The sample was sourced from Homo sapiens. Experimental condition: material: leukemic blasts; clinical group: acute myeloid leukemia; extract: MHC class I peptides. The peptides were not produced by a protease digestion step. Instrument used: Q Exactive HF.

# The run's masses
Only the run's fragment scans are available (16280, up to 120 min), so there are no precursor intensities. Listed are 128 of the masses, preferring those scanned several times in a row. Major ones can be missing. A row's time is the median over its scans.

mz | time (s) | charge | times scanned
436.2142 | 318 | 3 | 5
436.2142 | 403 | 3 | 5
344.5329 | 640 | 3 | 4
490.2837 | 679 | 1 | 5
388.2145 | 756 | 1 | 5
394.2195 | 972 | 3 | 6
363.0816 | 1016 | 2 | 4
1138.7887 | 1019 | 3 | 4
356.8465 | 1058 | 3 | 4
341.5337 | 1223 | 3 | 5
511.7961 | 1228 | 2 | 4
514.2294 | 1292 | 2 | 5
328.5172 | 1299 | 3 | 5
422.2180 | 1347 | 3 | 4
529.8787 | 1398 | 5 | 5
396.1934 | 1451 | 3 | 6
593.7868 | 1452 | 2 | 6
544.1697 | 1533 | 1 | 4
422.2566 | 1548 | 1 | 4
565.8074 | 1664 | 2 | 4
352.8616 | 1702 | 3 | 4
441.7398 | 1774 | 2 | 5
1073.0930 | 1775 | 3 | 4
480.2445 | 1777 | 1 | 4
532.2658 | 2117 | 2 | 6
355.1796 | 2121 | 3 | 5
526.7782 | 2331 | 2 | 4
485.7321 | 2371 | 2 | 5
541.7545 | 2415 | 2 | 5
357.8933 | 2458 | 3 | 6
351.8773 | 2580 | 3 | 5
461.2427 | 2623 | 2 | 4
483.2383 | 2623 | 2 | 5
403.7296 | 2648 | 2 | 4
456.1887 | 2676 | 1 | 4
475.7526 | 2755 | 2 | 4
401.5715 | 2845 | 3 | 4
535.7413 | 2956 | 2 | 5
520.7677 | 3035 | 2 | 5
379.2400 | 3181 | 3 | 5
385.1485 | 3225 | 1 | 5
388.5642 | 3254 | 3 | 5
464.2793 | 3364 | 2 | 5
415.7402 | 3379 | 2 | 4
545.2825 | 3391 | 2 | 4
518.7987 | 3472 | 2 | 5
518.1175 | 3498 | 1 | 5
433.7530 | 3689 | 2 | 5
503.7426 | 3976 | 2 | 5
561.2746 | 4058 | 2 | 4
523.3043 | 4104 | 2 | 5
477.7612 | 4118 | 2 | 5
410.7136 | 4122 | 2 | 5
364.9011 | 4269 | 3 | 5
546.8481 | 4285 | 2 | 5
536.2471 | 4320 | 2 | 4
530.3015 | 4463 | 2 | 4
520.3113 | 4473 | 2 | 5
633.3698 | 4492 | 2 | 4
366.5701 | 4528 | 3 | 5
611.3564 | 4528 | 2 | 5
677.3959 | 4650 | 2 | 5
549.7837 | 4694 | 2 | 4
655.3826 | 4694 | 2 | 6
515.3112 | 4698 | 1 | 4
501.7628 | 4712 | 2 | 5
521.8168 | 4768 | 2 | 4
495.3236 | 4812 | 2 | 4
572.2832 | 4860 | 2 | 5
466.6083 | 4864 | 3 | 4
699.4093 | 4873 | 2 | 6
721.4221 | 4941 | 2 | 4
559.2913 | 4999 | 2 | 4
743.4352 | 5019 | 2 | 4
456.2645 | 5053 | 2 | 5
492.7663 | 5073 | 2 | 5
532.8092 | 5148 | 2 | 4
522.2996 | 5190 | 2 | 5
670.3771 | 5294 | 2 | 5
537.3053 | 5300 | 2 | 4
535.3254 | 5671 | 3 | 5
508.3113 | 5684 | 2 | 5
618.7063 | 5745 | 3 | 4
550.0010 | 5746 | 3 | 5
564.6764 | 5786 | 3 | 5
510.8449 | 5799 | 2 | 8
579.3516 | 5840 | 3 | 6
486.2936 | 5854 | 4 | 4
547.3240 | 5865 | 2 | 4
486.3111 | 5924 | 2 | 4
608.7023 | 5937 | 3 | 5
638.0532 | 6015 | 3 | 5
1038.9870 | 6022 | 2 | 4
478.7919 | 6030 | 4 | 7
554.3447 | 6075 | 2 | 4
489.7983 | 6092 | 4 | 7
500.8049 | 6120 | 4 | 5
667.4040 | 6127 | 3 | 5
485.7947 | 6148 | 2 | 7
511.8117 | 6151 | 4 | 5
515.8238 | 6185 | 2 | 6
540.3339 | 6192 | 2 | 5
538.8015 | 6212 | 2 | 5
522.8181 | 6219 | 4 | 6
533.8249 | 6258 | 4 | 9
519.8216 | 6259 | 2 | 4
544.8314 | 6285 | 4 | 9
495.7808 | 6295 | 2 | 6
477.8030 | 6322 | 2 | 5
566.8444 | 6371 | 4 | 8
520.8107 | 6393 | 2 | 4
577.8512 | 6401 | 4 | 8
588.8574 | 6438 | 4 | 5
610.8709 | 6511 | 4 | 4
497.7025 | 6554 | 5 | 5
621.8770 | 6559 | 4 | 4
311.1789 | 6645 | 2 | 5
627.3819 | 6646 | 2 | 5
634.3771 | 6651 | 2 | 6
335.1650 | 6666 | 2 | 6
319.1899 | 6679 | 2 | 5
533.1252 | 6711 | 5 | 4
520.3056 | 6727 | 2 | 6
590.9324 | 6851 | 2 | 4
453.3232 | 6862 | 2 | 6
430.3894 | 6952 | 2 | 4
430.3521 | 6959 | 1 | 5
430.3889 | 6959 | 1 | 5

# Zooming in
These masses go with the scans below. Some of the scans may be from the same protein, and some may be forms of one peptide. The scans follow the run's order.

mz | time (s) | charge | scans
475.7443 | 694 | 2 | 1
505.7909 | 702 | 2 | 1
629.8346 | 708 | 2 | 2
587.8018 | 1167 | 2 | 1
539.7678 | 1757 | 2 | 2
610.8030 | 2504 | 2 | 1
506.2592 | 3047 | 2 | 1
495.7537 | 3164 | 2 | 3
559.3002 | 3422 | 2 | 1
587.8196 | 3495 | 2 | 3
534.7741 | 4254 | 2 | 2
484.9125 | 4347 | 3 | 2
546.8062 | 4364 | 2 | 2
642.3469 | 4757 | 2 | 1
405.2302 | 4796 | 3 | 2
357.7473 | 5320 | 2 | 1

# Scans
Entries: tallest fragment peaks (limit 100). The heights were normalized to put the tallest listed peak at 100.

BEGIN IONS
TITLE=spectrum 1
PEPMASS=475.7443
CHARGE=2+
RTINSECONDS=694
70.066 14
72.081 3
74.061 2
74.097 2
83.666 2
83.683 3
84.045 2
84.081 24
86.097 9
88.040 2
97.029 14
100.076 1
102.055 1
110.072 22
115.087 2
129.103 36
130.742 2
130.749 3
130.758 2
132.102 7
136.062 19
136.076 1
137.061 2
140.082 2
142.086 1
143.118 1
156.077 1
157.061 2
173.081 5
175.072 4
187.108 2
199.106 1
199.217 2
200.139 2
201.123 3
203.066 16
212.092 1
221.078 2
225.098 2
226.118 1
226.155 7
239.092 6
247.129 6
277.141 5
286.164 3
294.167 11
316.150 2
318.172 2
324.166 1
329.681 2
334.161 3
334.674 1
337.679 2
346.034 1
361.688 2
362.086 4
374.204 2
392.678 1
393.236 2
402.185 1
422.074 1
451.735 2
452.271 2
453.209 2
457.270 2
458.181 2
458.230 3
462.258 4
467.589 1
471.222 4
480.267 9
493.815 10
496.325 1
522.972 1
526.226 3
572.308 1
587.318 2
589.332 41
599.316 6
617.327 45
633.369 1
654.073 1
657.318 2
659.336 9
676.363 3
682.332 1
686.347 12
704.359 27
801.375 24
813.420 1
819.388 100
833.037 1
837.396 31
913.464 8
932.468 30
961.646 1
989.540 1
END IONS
Hits:
1. HRVSHSDL 99%
Labelled peaks: 72.081: imm. V | 86.097: imm. L/I | 88.040: imm. D | 110.072: imm. H | 132.102: y1+ | 175.072: int. SD-CO | 187.108: int. VS | 203.066: int. SD | 225.098: int. SH | 247.129: y2+ | 277.141: b2-NH3+ | 294.167: b2+ | 316.150: y3-H2O+ | 324.166: int. VSH | 334.161: y3+ | 393.236: b3+ | 452.271: a4+ | 453.209: y4-H2O+ | 462.258: b4-H2O+ | 471.222: y4+ | 480.267: b4+ | 589.332: a5+ | 599.316: b5-H2O+ | 617.327: b5+ | 657.318: y6+ | 676.363: a6+ | 686.347: b6-H2O+ | 704.359: b6+ | 801.375: b7-H2O+ | 813.420: y7+ | 819.388: b7+

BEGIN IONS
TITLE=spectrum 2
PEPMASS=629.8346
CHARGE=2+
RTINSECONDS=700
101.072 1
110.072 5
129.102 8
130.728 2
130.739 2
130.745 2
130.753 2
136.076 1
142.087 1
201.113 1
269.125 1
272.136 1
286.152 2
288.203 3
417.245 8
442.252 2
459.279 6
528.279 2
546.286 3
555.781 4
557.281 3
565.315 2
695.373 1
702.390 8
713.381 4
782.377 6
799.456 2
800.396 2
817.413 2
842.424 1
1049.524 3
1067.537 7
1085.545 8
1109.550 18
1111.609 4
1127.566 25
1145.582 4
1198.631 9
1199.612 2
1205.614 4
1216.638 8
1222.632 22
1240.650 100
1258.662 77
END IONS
Hits:
1. ERRDREERL 99%
Labelled peaks: 269.125: b2-NH3+ | 286.152: b2+ | 288.203: y2+ | 417.245: y3+ | 442.252: b3+ | 528.279: y4-H2O+ | 546.286: y4+ | 555.781: b8-NH3++ | 557.281: b4+ | 565.315: y8++ | 695.373: b5-H2O+ | 702.390: y5+ | 713.381: b5+ | 800.396: y6-NH3+ | 817.413: y6+ | 842.424: b6+ | 1109.550: b8-H2O+ | 1111.609: y8-H2O+ | 1127.566: b8+ | 1258.662: precursor+

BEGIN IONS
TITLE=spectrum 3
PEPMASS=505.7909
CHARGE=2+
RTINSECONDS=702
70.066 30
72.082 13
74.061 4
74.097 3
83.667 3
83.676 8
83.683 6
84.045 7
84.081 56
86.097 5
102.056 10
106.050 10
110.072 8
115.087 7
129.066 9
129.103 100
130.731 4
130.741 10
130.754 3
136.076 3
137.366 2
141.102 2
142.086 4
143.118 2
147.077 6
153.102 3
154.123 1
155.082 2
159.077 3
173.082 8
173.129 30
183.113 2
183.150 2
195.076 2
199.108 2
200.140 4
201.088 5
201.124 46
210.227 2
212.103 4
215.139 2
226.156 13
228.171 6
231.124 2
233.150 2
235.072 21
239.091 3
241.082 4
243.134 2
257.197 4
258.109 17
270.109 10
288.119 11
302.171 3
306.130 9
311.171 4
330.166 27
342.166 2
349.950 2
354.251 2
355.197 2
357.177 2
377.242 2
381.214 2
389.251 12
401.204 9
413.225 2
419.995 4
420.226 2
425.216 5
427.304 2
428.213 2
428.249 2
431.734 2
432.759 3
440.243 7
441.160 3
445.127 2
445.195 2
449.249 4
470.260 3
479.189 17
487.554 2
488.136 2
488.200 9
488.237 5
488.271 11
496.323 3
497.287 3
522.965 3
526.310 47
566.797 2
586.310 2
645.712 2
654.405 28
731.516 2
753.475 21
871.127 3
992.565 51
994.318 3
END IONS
Hits:
1. EQVKHRTL 99%
Labelled peaks: 72.082: imm. V | 74.061: imm. T | 84.045: imm. E-H2O | 84.081: imm. K-NH3 | 86.097: imm. L/I | 102.056: a1+ | 110.072: imm. H | 215.139: y2-H2O+ | 233.150: y2+ | 241.082: b2-NH3+ | 258.109: b2+ | 357.177: b3+ | 377.242: y6++ | 389.251: y3+ | 431.734: b7-NH3++ | 432.759: y7-NH3++ | 440.243: b7++ | 526.310: y4+ | 654.405: y5+ | 753.475: y6+

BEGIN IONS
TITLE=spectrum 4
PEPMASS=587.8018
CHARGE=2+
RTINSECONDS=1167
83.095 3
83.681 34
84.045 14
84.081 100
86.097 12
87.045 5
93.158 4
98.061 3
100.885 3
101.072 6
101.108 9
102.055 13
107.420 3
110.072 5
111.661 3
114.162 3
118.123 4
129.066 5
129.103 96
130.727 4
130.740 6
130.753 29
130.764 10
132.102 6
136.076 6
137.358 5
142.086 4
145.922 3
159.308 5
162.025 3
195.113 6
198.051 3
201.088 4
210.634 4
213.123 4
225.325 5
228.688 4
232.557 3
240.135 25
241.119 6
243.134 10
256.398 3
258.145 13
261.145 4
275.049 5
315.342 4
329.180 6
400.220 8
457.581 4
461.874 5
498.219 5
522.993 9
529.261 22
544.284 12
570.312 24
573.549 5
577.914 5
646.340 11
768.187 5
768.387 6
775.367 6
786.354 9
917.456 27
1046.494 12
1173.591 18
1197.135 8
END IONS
Hits:
1. KEAAEKEQEL 99%
Labelled peaks: 84.045: imm. E-H2O | 84.081: imm. K-NH3 | 86.097: imm. L/I | 101.072: imm. Q | 101.108: a1+ | 102.055: imm. E | 132.102: y1+ | 240.135: b2-H2O+ | 241.119: b2-NH3+ | 243.134: y2-H2O+ | 258.145: b2+ | 261.145: y2+ | 329.180: b3+ | 400.220: b4+ | 529.261: b5+ | 646.340: y5+ | 768.387: b7-H2O+ | 917.456: y8+ | 1046.494: y9+

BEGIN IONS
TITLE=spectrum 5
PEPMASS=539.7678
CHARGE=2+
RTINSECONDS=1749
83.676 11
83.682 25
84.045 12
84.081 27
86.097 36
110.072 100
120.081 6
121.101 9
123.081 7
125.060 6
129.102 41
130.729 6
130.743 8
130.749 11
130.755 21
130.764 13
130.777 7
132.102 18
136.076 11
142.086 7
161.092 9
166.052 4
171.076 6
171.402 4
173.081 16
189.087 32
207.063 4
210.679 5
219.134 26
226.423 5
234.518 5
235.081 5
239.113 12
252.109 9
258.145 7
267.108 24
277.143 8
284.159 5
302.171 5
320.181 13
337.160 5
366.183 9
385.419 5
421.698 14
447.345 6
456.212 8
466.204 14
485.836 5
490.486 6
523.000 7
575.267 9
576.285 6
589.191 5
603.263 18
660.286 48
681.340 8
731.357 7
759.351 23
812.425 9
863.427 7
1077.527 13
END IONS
Hits:
1. HEAQHGVTSL 99%
Labelled peaks: 84.045: imm. E-H2O | 86.097: imm. L/I | 110.072: imm. H | 132.102: y1+ | 161.092: int. TS-CO | 171.076: int. TS-H2O | 189.087: int. TS | 219.134: y2+ | 239.113: a2+ | 258.145: int. GVT | 267.108: b2+ | 302.171: y3-H2O+ | 320.181: y3+ | 337.160: int. AQH | 421.698: b8-H2O++ | 466.204: b4+ | 575.267: a5+ | 603.263: b5+ | 660.286: b6+ | 731.357: a7+ | 759.351: b7+ | 812.425: y8+

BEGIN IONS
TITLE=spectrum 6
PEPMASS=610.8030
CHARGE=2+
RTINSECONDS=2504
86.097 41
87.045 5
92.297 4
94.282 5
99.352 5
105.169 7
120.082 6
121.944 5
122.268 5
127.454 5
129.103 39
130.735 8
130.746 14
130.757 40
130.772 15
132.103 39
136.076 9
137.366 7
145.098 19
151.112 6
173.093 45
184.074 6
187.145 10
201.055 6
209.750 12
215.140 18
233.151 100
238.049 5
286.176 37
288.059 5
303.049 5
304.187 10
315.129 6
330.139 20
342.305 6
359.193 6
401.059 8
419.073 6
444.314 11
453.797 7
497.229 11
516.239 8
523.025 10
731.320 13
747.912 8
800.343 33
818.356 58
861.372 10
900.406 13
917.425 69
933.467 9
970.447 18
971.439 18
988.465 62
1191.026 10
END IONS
Hits:
1. KEEETNSVATL 99%
Labelled peaks: 86.097: imm. L/I | 132.103: y1+ | 145.098: int. AT-CO | 173.093: int. AT | 215.140: y2-H2O+ | 233.151: y2+ | 286.176: y3-H2O+ | 304.187: y3+ | 359.193: a3+ | 731.320: b6+ | 800.343: b7-H2O+ | 818.356: b7+ | 900.406: b8-NH3+ | 917.425: b8+ | 970.447: b9-H2O+ | 971.439: b9-NH3+ | 988.465: b9+

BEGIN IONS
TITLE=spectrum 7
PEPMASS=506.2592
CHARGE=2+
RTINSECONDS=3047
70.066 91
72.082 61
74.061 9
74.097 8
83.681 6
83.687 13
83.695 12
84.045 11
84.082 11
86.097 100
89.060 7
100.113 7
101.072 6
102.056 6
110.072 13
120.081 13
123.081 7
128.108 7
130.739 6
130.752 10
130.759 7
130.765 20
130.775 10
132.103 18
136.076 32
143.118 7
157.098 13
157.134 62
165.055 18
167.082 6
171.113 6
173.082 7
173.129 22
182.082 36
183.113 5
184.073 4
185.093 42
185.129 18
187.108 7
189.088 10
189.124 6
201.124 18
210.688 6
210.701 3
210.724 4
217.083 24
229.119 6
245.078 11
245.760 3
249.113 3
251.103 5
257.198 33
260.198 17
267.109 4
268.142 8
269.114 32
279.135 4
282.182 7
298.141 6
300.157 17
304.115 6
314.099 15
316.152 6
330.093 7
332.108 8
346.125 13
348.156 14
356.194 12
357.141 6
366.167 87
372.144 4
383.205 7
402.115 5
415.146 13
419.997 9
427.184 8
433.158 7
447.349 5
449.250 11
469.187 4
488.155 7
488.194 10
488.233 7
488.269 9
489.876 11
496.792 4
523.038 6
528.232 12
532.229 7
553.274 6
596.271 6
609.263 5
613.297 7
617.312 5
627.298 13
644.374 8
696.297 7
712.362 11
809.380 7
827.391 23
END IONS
Hits:
1. ALDVQEHSL 85%
Labelled peaks: 72.082: imm. V | 84.045: imm. E-H2O | 86.097: imm. L/I | 101.072: imm. Q | 102.056: imm. E | 110.072: imm. H | 132.103: y1+ | 157.134: a2+ | 185.129: b2+ | 201.124: y2-H2O+ | 300.157: b3+ | 356.194: y3+ | 596.271: y5-NH3+ | 613.297: y5+ | 712.362: y6+ | 809.380: y7-H2O+ | 827.391: y7+

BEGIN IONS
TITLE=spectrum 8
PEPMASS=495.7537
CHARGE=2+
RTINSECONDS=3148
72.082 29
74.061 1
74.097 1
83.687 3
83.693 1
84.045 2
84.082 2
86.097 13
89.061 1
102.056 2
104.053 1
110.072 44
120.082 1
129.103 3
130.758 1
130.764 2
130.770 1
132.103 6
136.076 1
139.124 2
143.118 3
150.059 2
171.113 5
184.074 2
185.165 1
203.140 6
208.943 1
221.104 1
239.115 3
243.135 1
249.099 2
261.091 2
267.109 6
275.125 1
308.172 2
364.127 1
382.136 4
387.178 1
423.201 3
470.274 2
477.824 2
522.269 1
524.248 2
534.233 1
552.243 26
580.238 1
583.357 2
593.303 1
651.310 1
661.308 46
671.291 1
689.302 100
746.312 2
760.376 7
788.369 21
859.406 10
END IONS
Hits:
1. HEDLGHVAL 99%
Labelled peaks: 72.082: imm. V | 84.045: imm. E-H2O | 86.097: imm. L/I | 102.056: imm. E | 110.072: imm. H | 132.103: y1+ | 143.118: int. LG-CO | 171.113: int. LG | 203.140: y2+ | 239.115: a2+ | 249.099: b2-H2O+ | 267.109: b2+ | 308.172: int. LGH | 364.127: b3-H2O+ | 382.136: b3+ | 423.201: int. DLGH | 524.248: a5+ | 534.233: b5-H2O+ | 552.243: b5+ | 661.308: a6+ | 671.291: b6-H2O+ | 689.302: b6+ | 760.376: a7+ | 788.369: b7+ | 859.406: b8+

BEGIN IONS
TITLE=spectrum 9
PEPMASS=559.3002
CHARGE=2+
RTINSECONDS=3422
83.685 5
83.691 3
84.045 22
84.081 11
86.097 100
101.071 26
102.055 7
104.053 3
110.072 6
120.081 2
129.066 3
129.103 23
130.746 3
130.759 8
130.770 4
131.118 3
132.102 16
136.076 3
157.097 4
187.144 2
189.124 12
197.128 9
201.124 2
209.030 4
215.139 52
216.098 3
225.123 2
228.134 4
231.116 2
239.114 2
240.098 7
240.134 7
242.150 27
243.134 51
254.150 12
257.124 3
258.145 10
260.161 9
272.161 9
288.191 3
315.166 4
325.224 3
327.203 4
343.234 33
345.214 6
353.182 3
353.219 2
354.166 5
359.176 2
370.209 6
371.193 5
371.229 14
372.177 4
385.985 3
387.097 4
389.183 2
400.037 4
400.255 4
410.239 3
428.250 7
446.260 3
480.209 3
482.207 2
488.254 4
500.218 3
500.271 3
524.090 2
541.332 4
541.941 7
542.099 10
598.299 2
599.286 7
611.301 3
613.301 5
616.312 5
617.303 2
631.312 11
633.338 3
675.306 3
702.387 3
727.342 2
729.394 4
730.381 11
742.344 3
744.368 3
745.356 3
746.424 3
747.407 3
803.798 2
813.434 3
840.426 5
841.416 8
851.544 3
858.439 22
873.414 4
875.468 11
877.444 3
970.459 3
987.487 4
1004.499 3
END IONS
Hits:
1. LEEKMVQQL 99%
Labelled peaks: 84.045: imm. E-H2O | 84.081: imm. K-NH3 | 86.097: imm. L/I | 101.071: imm. Q | 102.055: imm. E | 104.053: imm. M | 132.102: y1+ | 215.139: a2+ | 225.123: b2-H2O+ | 228.134: int. VQ | 231.116: int. MV | 240.134: int. EK-H2O | 242.150: y2-H2O+ | 243.134: b2+ | 257.124: int. QQ | 258.145: int. EK | 260.161: y2+ | 354.166: b3-H2O+ | 359.176: int. MVQ | 370.209: y3-H2O+ | 371.193: y3-NH3+ | 372.177: b3+ | 389.183: int. EKM | 488.254: int. EKMV | 500.271: b4+ | 613.301: b5-H2O+ | 631.312: b5+ | 702.387: a6+ | 729.394: y6-NH3+ | 730.381: b6+ | 746.424: y6+ | 840.426: b7-H2O+ | 841.416: b7-NH3+ | 858.439: b7+ | 875.468: y7+ | 987.487: y8-NH3+

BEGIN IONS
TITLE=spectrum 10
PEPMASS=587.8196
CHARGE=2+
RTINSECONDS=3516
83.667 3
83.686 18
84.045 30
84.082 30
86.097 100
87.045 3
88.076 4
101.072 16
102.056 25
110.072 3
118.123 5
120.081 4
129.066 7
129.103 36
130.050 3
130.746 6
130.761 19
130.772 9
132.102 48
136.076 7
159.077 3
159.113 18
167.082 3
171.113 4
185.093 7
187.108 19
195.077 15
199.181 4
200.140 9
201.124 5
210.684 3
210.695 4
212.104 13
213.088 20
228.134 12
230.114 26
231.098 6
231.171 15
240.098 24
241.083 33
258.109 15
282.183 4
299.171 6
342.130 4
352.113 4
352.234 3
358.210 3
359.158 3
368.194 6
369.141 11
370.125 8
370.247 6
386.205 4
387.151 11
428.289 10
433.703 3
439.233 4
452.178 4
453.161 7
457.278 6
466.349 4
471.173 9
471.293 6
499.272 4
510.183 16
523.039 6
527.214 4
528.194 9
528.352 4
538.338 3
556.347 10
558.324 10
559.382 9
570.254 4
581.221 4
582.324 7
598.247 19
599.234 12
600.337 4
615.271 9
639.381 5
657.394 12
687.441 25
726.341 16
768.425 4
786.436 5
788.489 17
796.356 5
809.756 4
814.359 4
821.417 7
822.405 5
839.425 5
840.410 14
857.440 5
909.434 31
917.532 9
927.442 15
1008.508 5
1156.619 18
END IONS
Hits:
1. QEETGAKISVL 99%
Labelled peaks: 84.045: imm. E-H2O | 84.082: imm. K-NH3 | 86.097: imm. L/I | 101.072: a1+ | 102.056: imm. E | 129.066: int. GA | 132.102: y1+ | 159.077: int. TG | 159.113: int. SV-CO | 187.108: int. SV | 200.140: int. AK | 201.124: int. IS | 213.088: int. ET-H2O | 230.114: a2+ | 231.098: int. ET | 231.171: y2+ | 240.098: b2-H2O+ | 241.083: b2-NH3+ | 258.109: b2+ | 358.210: int. TGAK | 359.158: a3+ | 369.141: b3-H2O+ | 370.125: b3-NH3+ | 370.247: int. GAKI | 387.151: b3+ | 428.289: int. KISV | 471.173: b4-NH3+ | 527.214: b5-H2O+ | 528.194: b5-NH3+ | 559.382: y5+ | 598.247: b6-H2O+ | 599.234: b6-NH3+ | 687.441: y7+ | 726.341: b7-H2O+ | 788.489: y8+ | 839.425: b8-H2O+ | 840.410: b8-NH3+ | 857.440: b8+ | 917.532: y9+ | 927.442: b9-NH3+

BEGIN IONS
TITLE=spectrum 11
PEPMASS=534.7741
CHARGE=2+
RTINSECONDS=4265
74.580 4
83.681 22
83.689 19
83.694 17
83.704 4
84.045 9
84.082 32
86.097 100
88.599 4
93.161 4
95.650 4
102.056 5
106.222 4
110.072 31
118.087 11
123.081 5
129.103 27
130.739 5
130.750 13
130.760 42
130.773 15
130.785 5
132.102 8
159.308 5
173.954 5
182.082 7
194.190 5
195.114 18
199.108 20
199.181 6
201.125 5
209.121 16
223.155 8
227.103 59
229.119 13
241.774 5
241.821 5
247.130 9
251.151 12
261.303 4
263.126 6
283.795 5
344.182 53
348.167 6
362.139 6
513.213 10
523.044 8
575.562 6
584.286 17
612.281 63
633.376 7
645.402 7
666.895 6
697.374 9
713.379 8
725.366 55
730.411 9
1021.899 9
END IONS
Hits:
1. HLDM[Oxidation]VLPEV 99%
Labelled peaks: 84.045: imm. E-H2O | 86.097: imm. L/I | 102.056: imm. E | 110.072: imm. H | 118.087: y1+ | 199.108: int. PE-CO | 223.155: a2+ | 227.103: int. PE | 229.119: y2-H2O+ | 247.130: y2+ | 251.151: b2+ | 344.182: y3+ | 348.167: b3-H2O+ | 362.139: int. DM[Oxidation]V | 513.213: b4+ | 584.286: a5+ | 612.281: b5+ | 697.374: a6+ | 725.366: b6+

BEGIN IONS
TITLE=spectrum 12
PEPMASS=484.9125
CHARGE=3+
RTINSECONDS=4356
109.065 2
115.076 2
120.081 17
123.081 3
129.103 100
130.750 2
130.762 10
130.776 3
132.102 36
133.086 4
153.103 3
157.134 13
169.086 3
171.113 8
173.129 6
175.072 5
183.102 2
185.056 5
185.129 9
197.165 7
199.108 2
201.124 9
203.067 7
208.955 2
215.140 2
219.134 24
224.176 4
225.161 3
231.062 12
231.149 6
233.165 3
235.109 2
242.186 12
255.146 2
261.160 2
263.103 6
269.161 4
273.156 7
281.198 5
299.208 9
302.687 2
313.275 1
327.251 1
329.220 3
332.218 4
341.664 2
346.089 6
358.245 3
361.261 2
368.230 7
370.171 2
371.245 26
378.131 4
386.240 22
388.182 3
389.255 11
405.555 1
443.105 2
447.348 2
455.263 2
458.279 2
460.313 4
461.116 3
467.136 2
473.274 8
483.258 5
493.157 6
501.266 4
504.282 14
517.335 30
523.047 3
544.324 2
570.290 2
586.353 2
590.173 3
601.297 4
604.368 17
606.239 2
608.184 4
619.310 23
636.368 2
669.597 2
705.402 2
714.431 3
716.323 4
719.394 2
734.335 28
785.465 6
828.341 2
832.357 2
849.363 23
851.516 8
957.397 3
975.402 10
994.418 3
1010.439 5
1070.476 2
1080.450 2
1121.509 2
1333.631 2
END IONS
Hits:
1. KLFDDDDSGKISL 99%
Labelled peaks: 120.081: imm. F | 132.102: y1+ | 175.072: int. DS-CO | 185.056: int. DS-H2O | 201.124: y2-H2O+ | 203.067: int. DS | 219.134: y2+ | 224.176: b2-H2O+ | 225.161: b2-NH3+ | 231.062: int. DD | 233.165: int. LF-CO | 235.109: int. FD-CO | 242.186: b2+ | 255.146: int. SGK-H2O | 261.160: int. LF | 263.103: int. FD | 273.156: int. SGK | 299.208: int. GKI | 302.687: y6++ | 329.220: int. KIS | 332.218: y3+ | 346.089: int. DDD | 361.261: a3+ | 371.245: b3-H2O+ | 378.131: int. FDD | 386.240: int. SGKI | 388.182: int. DSGK | 389.255: b3+ | 460.313: y4+ | 461.116: int. DDDD | 493.157: int. FDDD | 504.282: b4+ | 517.335: y5+ | 586.353: y6-H2O+ | 601.297: b5-H2O+ | 604.368: y6+ | 619.310: b5+ | 716.323: b6-H2O+ | 719.394: y7+ | 734.335: b6+ | 849.363: b7+ | 975.402: b9-H2O+ | 1121.509: b10+

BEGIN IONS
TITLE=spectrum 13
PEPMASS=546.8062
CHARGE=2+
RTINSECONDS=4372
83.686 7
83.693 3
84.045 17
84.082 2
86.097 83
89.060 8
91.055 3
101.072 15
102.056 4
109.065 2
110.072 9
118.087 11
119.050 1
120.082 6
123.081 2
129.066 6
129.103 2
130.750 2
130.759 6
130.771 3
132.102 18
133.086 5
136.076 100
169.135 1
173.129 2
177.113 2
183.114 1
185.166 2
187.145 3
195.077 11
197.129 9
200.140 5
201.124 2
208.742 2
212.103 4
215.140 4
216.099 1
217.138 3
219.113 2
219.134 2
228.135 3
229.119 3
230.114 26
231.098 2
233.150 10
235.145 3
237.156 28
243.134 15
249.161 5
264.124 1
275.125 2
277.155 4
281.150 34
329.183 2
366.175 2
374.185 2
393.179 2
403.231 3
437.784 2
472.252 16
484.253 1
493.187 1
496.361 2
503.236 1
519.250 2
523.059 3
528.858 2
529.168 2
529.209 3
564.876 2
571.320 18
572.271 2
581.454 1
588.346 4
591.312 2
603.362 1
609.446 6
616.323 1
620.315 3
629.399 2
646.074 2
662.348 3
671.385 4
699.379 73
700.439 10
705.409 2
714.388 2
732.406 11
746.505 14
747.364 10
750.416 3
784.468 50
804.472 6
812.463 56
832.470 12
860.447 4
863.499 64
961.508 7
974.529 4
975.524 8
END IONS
Hits:
1. TQYARLVEI 99%
Labelled peaks: 84.045: imm. E-H2O | 86.097: imm. L/I | 101.072: imm. Q | 102.056: imm. E | 132.102: y1+ | 136.076: imm. Y | 212.103: b2-H2O+ | 230.114: b2+ | 243.134: y2-H2O+ | 393.179: b3+ | 472.252: b8-H2O++ | 620.315: b5+ | 629.399: y5+ | 700.439: y6+ | 804.472: a7+ | 832.470: b7+ | 863.499: y7+ | 961.508: b8+ | 974.529: y8-NH3+

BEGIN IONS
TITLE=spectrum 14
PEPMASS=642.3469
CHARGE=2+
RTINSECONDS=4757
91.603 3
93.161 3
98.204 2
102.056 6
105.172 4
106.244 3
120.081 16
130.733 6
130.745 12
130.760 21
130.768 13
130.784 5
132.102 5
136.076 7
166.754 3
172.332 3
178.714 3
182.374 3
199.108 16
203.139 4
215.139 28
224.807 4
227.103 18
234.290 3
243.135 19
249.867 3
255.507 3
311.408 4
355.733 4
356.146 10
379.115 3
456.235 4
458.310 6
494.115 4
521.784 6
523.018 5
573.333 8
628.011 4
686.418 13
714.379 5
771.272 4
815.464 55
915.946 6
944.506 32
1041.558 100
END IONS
Hits:
1. LEPEELDRVAL 99%
Labelled peaks: 102.056: imm. E | 132.102: y1+ | 199.108: int. EP-CO | 203.139: y2+ | 215.139: a2+ | 227.103: int. EP | 243.135: b2+ | 356.146: int. EPE | 458.310: y4+ | 573.333: y5+ | 686.418: y6+ | 815.464: y7+ | 944.506: y8+ | 1041.558: y9+

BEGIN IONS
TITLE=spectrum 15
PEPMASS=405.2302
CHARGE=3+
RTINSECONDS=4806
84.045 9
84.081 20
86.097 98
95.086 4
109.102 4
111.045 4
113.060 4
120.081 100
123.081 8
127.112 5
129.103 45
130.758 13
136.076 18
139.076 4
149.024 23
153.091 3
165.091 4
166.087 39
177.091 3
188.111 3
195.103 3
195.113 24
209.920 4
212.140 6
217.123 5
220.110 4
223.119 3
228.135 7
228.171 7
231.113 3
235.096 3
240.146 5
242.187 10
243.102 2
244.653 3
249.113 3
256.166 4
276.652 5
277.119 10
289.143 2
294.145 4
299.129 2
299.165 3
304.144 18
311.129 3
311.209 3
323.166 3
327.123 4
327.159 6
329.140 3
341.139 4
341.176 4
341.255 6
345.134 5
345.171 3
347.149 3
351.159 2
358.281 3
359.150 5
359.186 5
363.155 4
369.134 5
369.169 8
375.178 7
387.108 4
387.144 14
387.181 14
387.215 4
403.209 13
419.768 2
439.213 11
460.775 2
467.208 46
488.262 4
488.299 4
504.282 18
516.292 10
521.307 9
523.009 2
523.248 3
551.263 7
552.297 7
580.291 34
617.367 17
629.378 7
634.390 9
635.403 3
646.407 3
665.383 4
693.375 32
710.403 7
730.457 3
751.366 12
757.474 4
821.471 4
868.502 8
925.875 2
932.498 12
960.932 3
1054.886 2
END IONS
Hits:
1. M[Oxidation]RYLLKVQF 99%
Labelled peaks: 84.045: imm. Q-NH3 | 84.081: imm. K-NH3 | 86.097: imm. L/I | 120.081: imm. F | 136.076: imm. Y | 166.087: y1+ | 228.135: int. VQ | 228.171: int. KV | 240.146: b2-CH4SO+ | 242.187: int. LK | 277.119: y2-NH3+ | 294.145: y2+ | 304.144: b2+ | 341.255: int. LKV | 403.209: b3-CH4SO+ | 439.213: a3+ | 460.775: b7++ | 467.208: b3+ | 504.282: y4-NH3+ | 516.292: b8-NH3++ | 521.307: y4+ | 552.297: a4+ | 580.291: b4+ | 617.367: y5-NH3+ | 629.378: b5-CH4SO+ | 634.390: y5+ | 665.383: a5+ | 693.375: b5+ | 730.457: y6-NH3+ | 757.474: b6-CH4SO+ | 821.471: b6+

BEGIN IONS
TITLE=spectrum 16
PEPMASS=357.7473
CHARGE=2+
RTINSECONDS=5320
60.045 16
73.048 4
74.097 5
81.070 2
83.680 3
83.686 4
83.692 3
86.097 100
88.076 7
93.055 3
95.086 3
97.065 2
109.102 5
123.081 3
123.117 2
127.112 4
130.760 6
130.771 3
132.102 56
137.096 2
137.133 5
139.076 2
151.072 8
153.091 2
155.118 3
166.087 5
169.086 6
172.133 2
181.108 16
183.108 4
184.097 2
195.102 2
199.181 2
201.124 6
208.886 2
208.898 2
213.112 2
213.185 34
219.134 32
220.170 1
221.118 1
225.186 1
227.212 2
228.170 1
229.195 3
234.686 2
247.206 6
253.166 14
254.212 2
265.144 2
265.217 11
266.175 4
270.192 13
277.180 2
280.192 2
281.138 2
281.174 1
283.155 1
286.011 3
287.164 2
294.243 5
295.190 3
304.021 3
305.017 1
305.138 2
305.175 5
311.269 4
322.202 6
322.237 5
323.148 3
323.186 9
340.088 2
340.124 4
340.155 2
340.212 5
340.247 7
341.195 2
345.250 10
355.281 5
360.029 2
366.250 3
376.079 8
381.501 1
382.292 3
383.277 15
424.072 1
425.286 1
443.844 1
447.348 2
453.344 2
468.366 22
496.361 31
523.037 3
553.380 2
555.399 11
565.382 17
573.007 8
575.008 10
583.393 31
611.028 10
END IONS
Hits: unassigned

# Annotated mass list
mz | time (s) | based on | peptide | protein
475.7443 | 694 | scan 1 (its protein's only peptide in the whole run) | HRVSHSDL | ZNF580 (rests on one peptide)
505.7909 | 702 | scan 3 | EQVKHRTL | HERC2P3 (or a close relative)
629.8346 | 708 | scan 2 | ERRDREERL | CSNK1D
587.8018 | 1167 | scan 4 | KEAAEKEQEL | GBP4 (or a close relative)
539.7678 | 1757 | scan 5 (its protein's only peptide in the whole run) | HEAQHGVTSL | PATZ1 (rests on one peptide)
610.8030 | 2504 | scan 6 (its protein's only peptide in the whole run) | KEEETNSVATL | TASL (rests on one peptide)
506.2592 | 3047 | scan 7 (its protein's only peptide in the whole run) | ALDVQEHSL | COPS3 (rests on one peptide)
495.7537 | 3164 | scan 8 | HEDLGHVAL | HERC2P3 (or a close relative)
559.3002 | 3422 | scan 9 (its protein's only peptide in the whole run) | LEEKMVQQL | RSL24D1 (rests on one peptide)
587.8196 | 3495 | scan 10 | QEETGAKISVL | KHDRBS1
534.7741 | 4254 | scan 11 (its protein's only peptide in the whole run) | HLDM[Oxidation]VLPEV | IP6K1 (rests on one peptide)
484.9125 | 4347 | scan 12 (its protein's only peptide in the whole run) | KLFDDDDSGKISL | CETN3 (rests on one peptide)
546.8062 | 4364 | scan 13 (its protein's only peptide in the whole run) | TQYARLVEI | ACADVL (rests on one peptide)
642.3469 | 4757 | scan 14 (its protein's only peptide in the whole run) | LEPEELDRVAL | NDN (rests on one peptide)
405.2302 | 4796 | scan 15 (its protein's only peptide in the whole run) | M[Oxidation]RYLLKVQF | PARP2 (rests on one peptide)
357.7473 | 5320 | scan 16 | not assigned | -

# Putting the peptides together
- Scans 3 and 8: 2 peptides of Putative HERC2-like protein 3 (HERC2P3, Q9BVR0). These scans cover residues 174-182 and 193-200 of its 1158 residues. Each could also come from a close relative.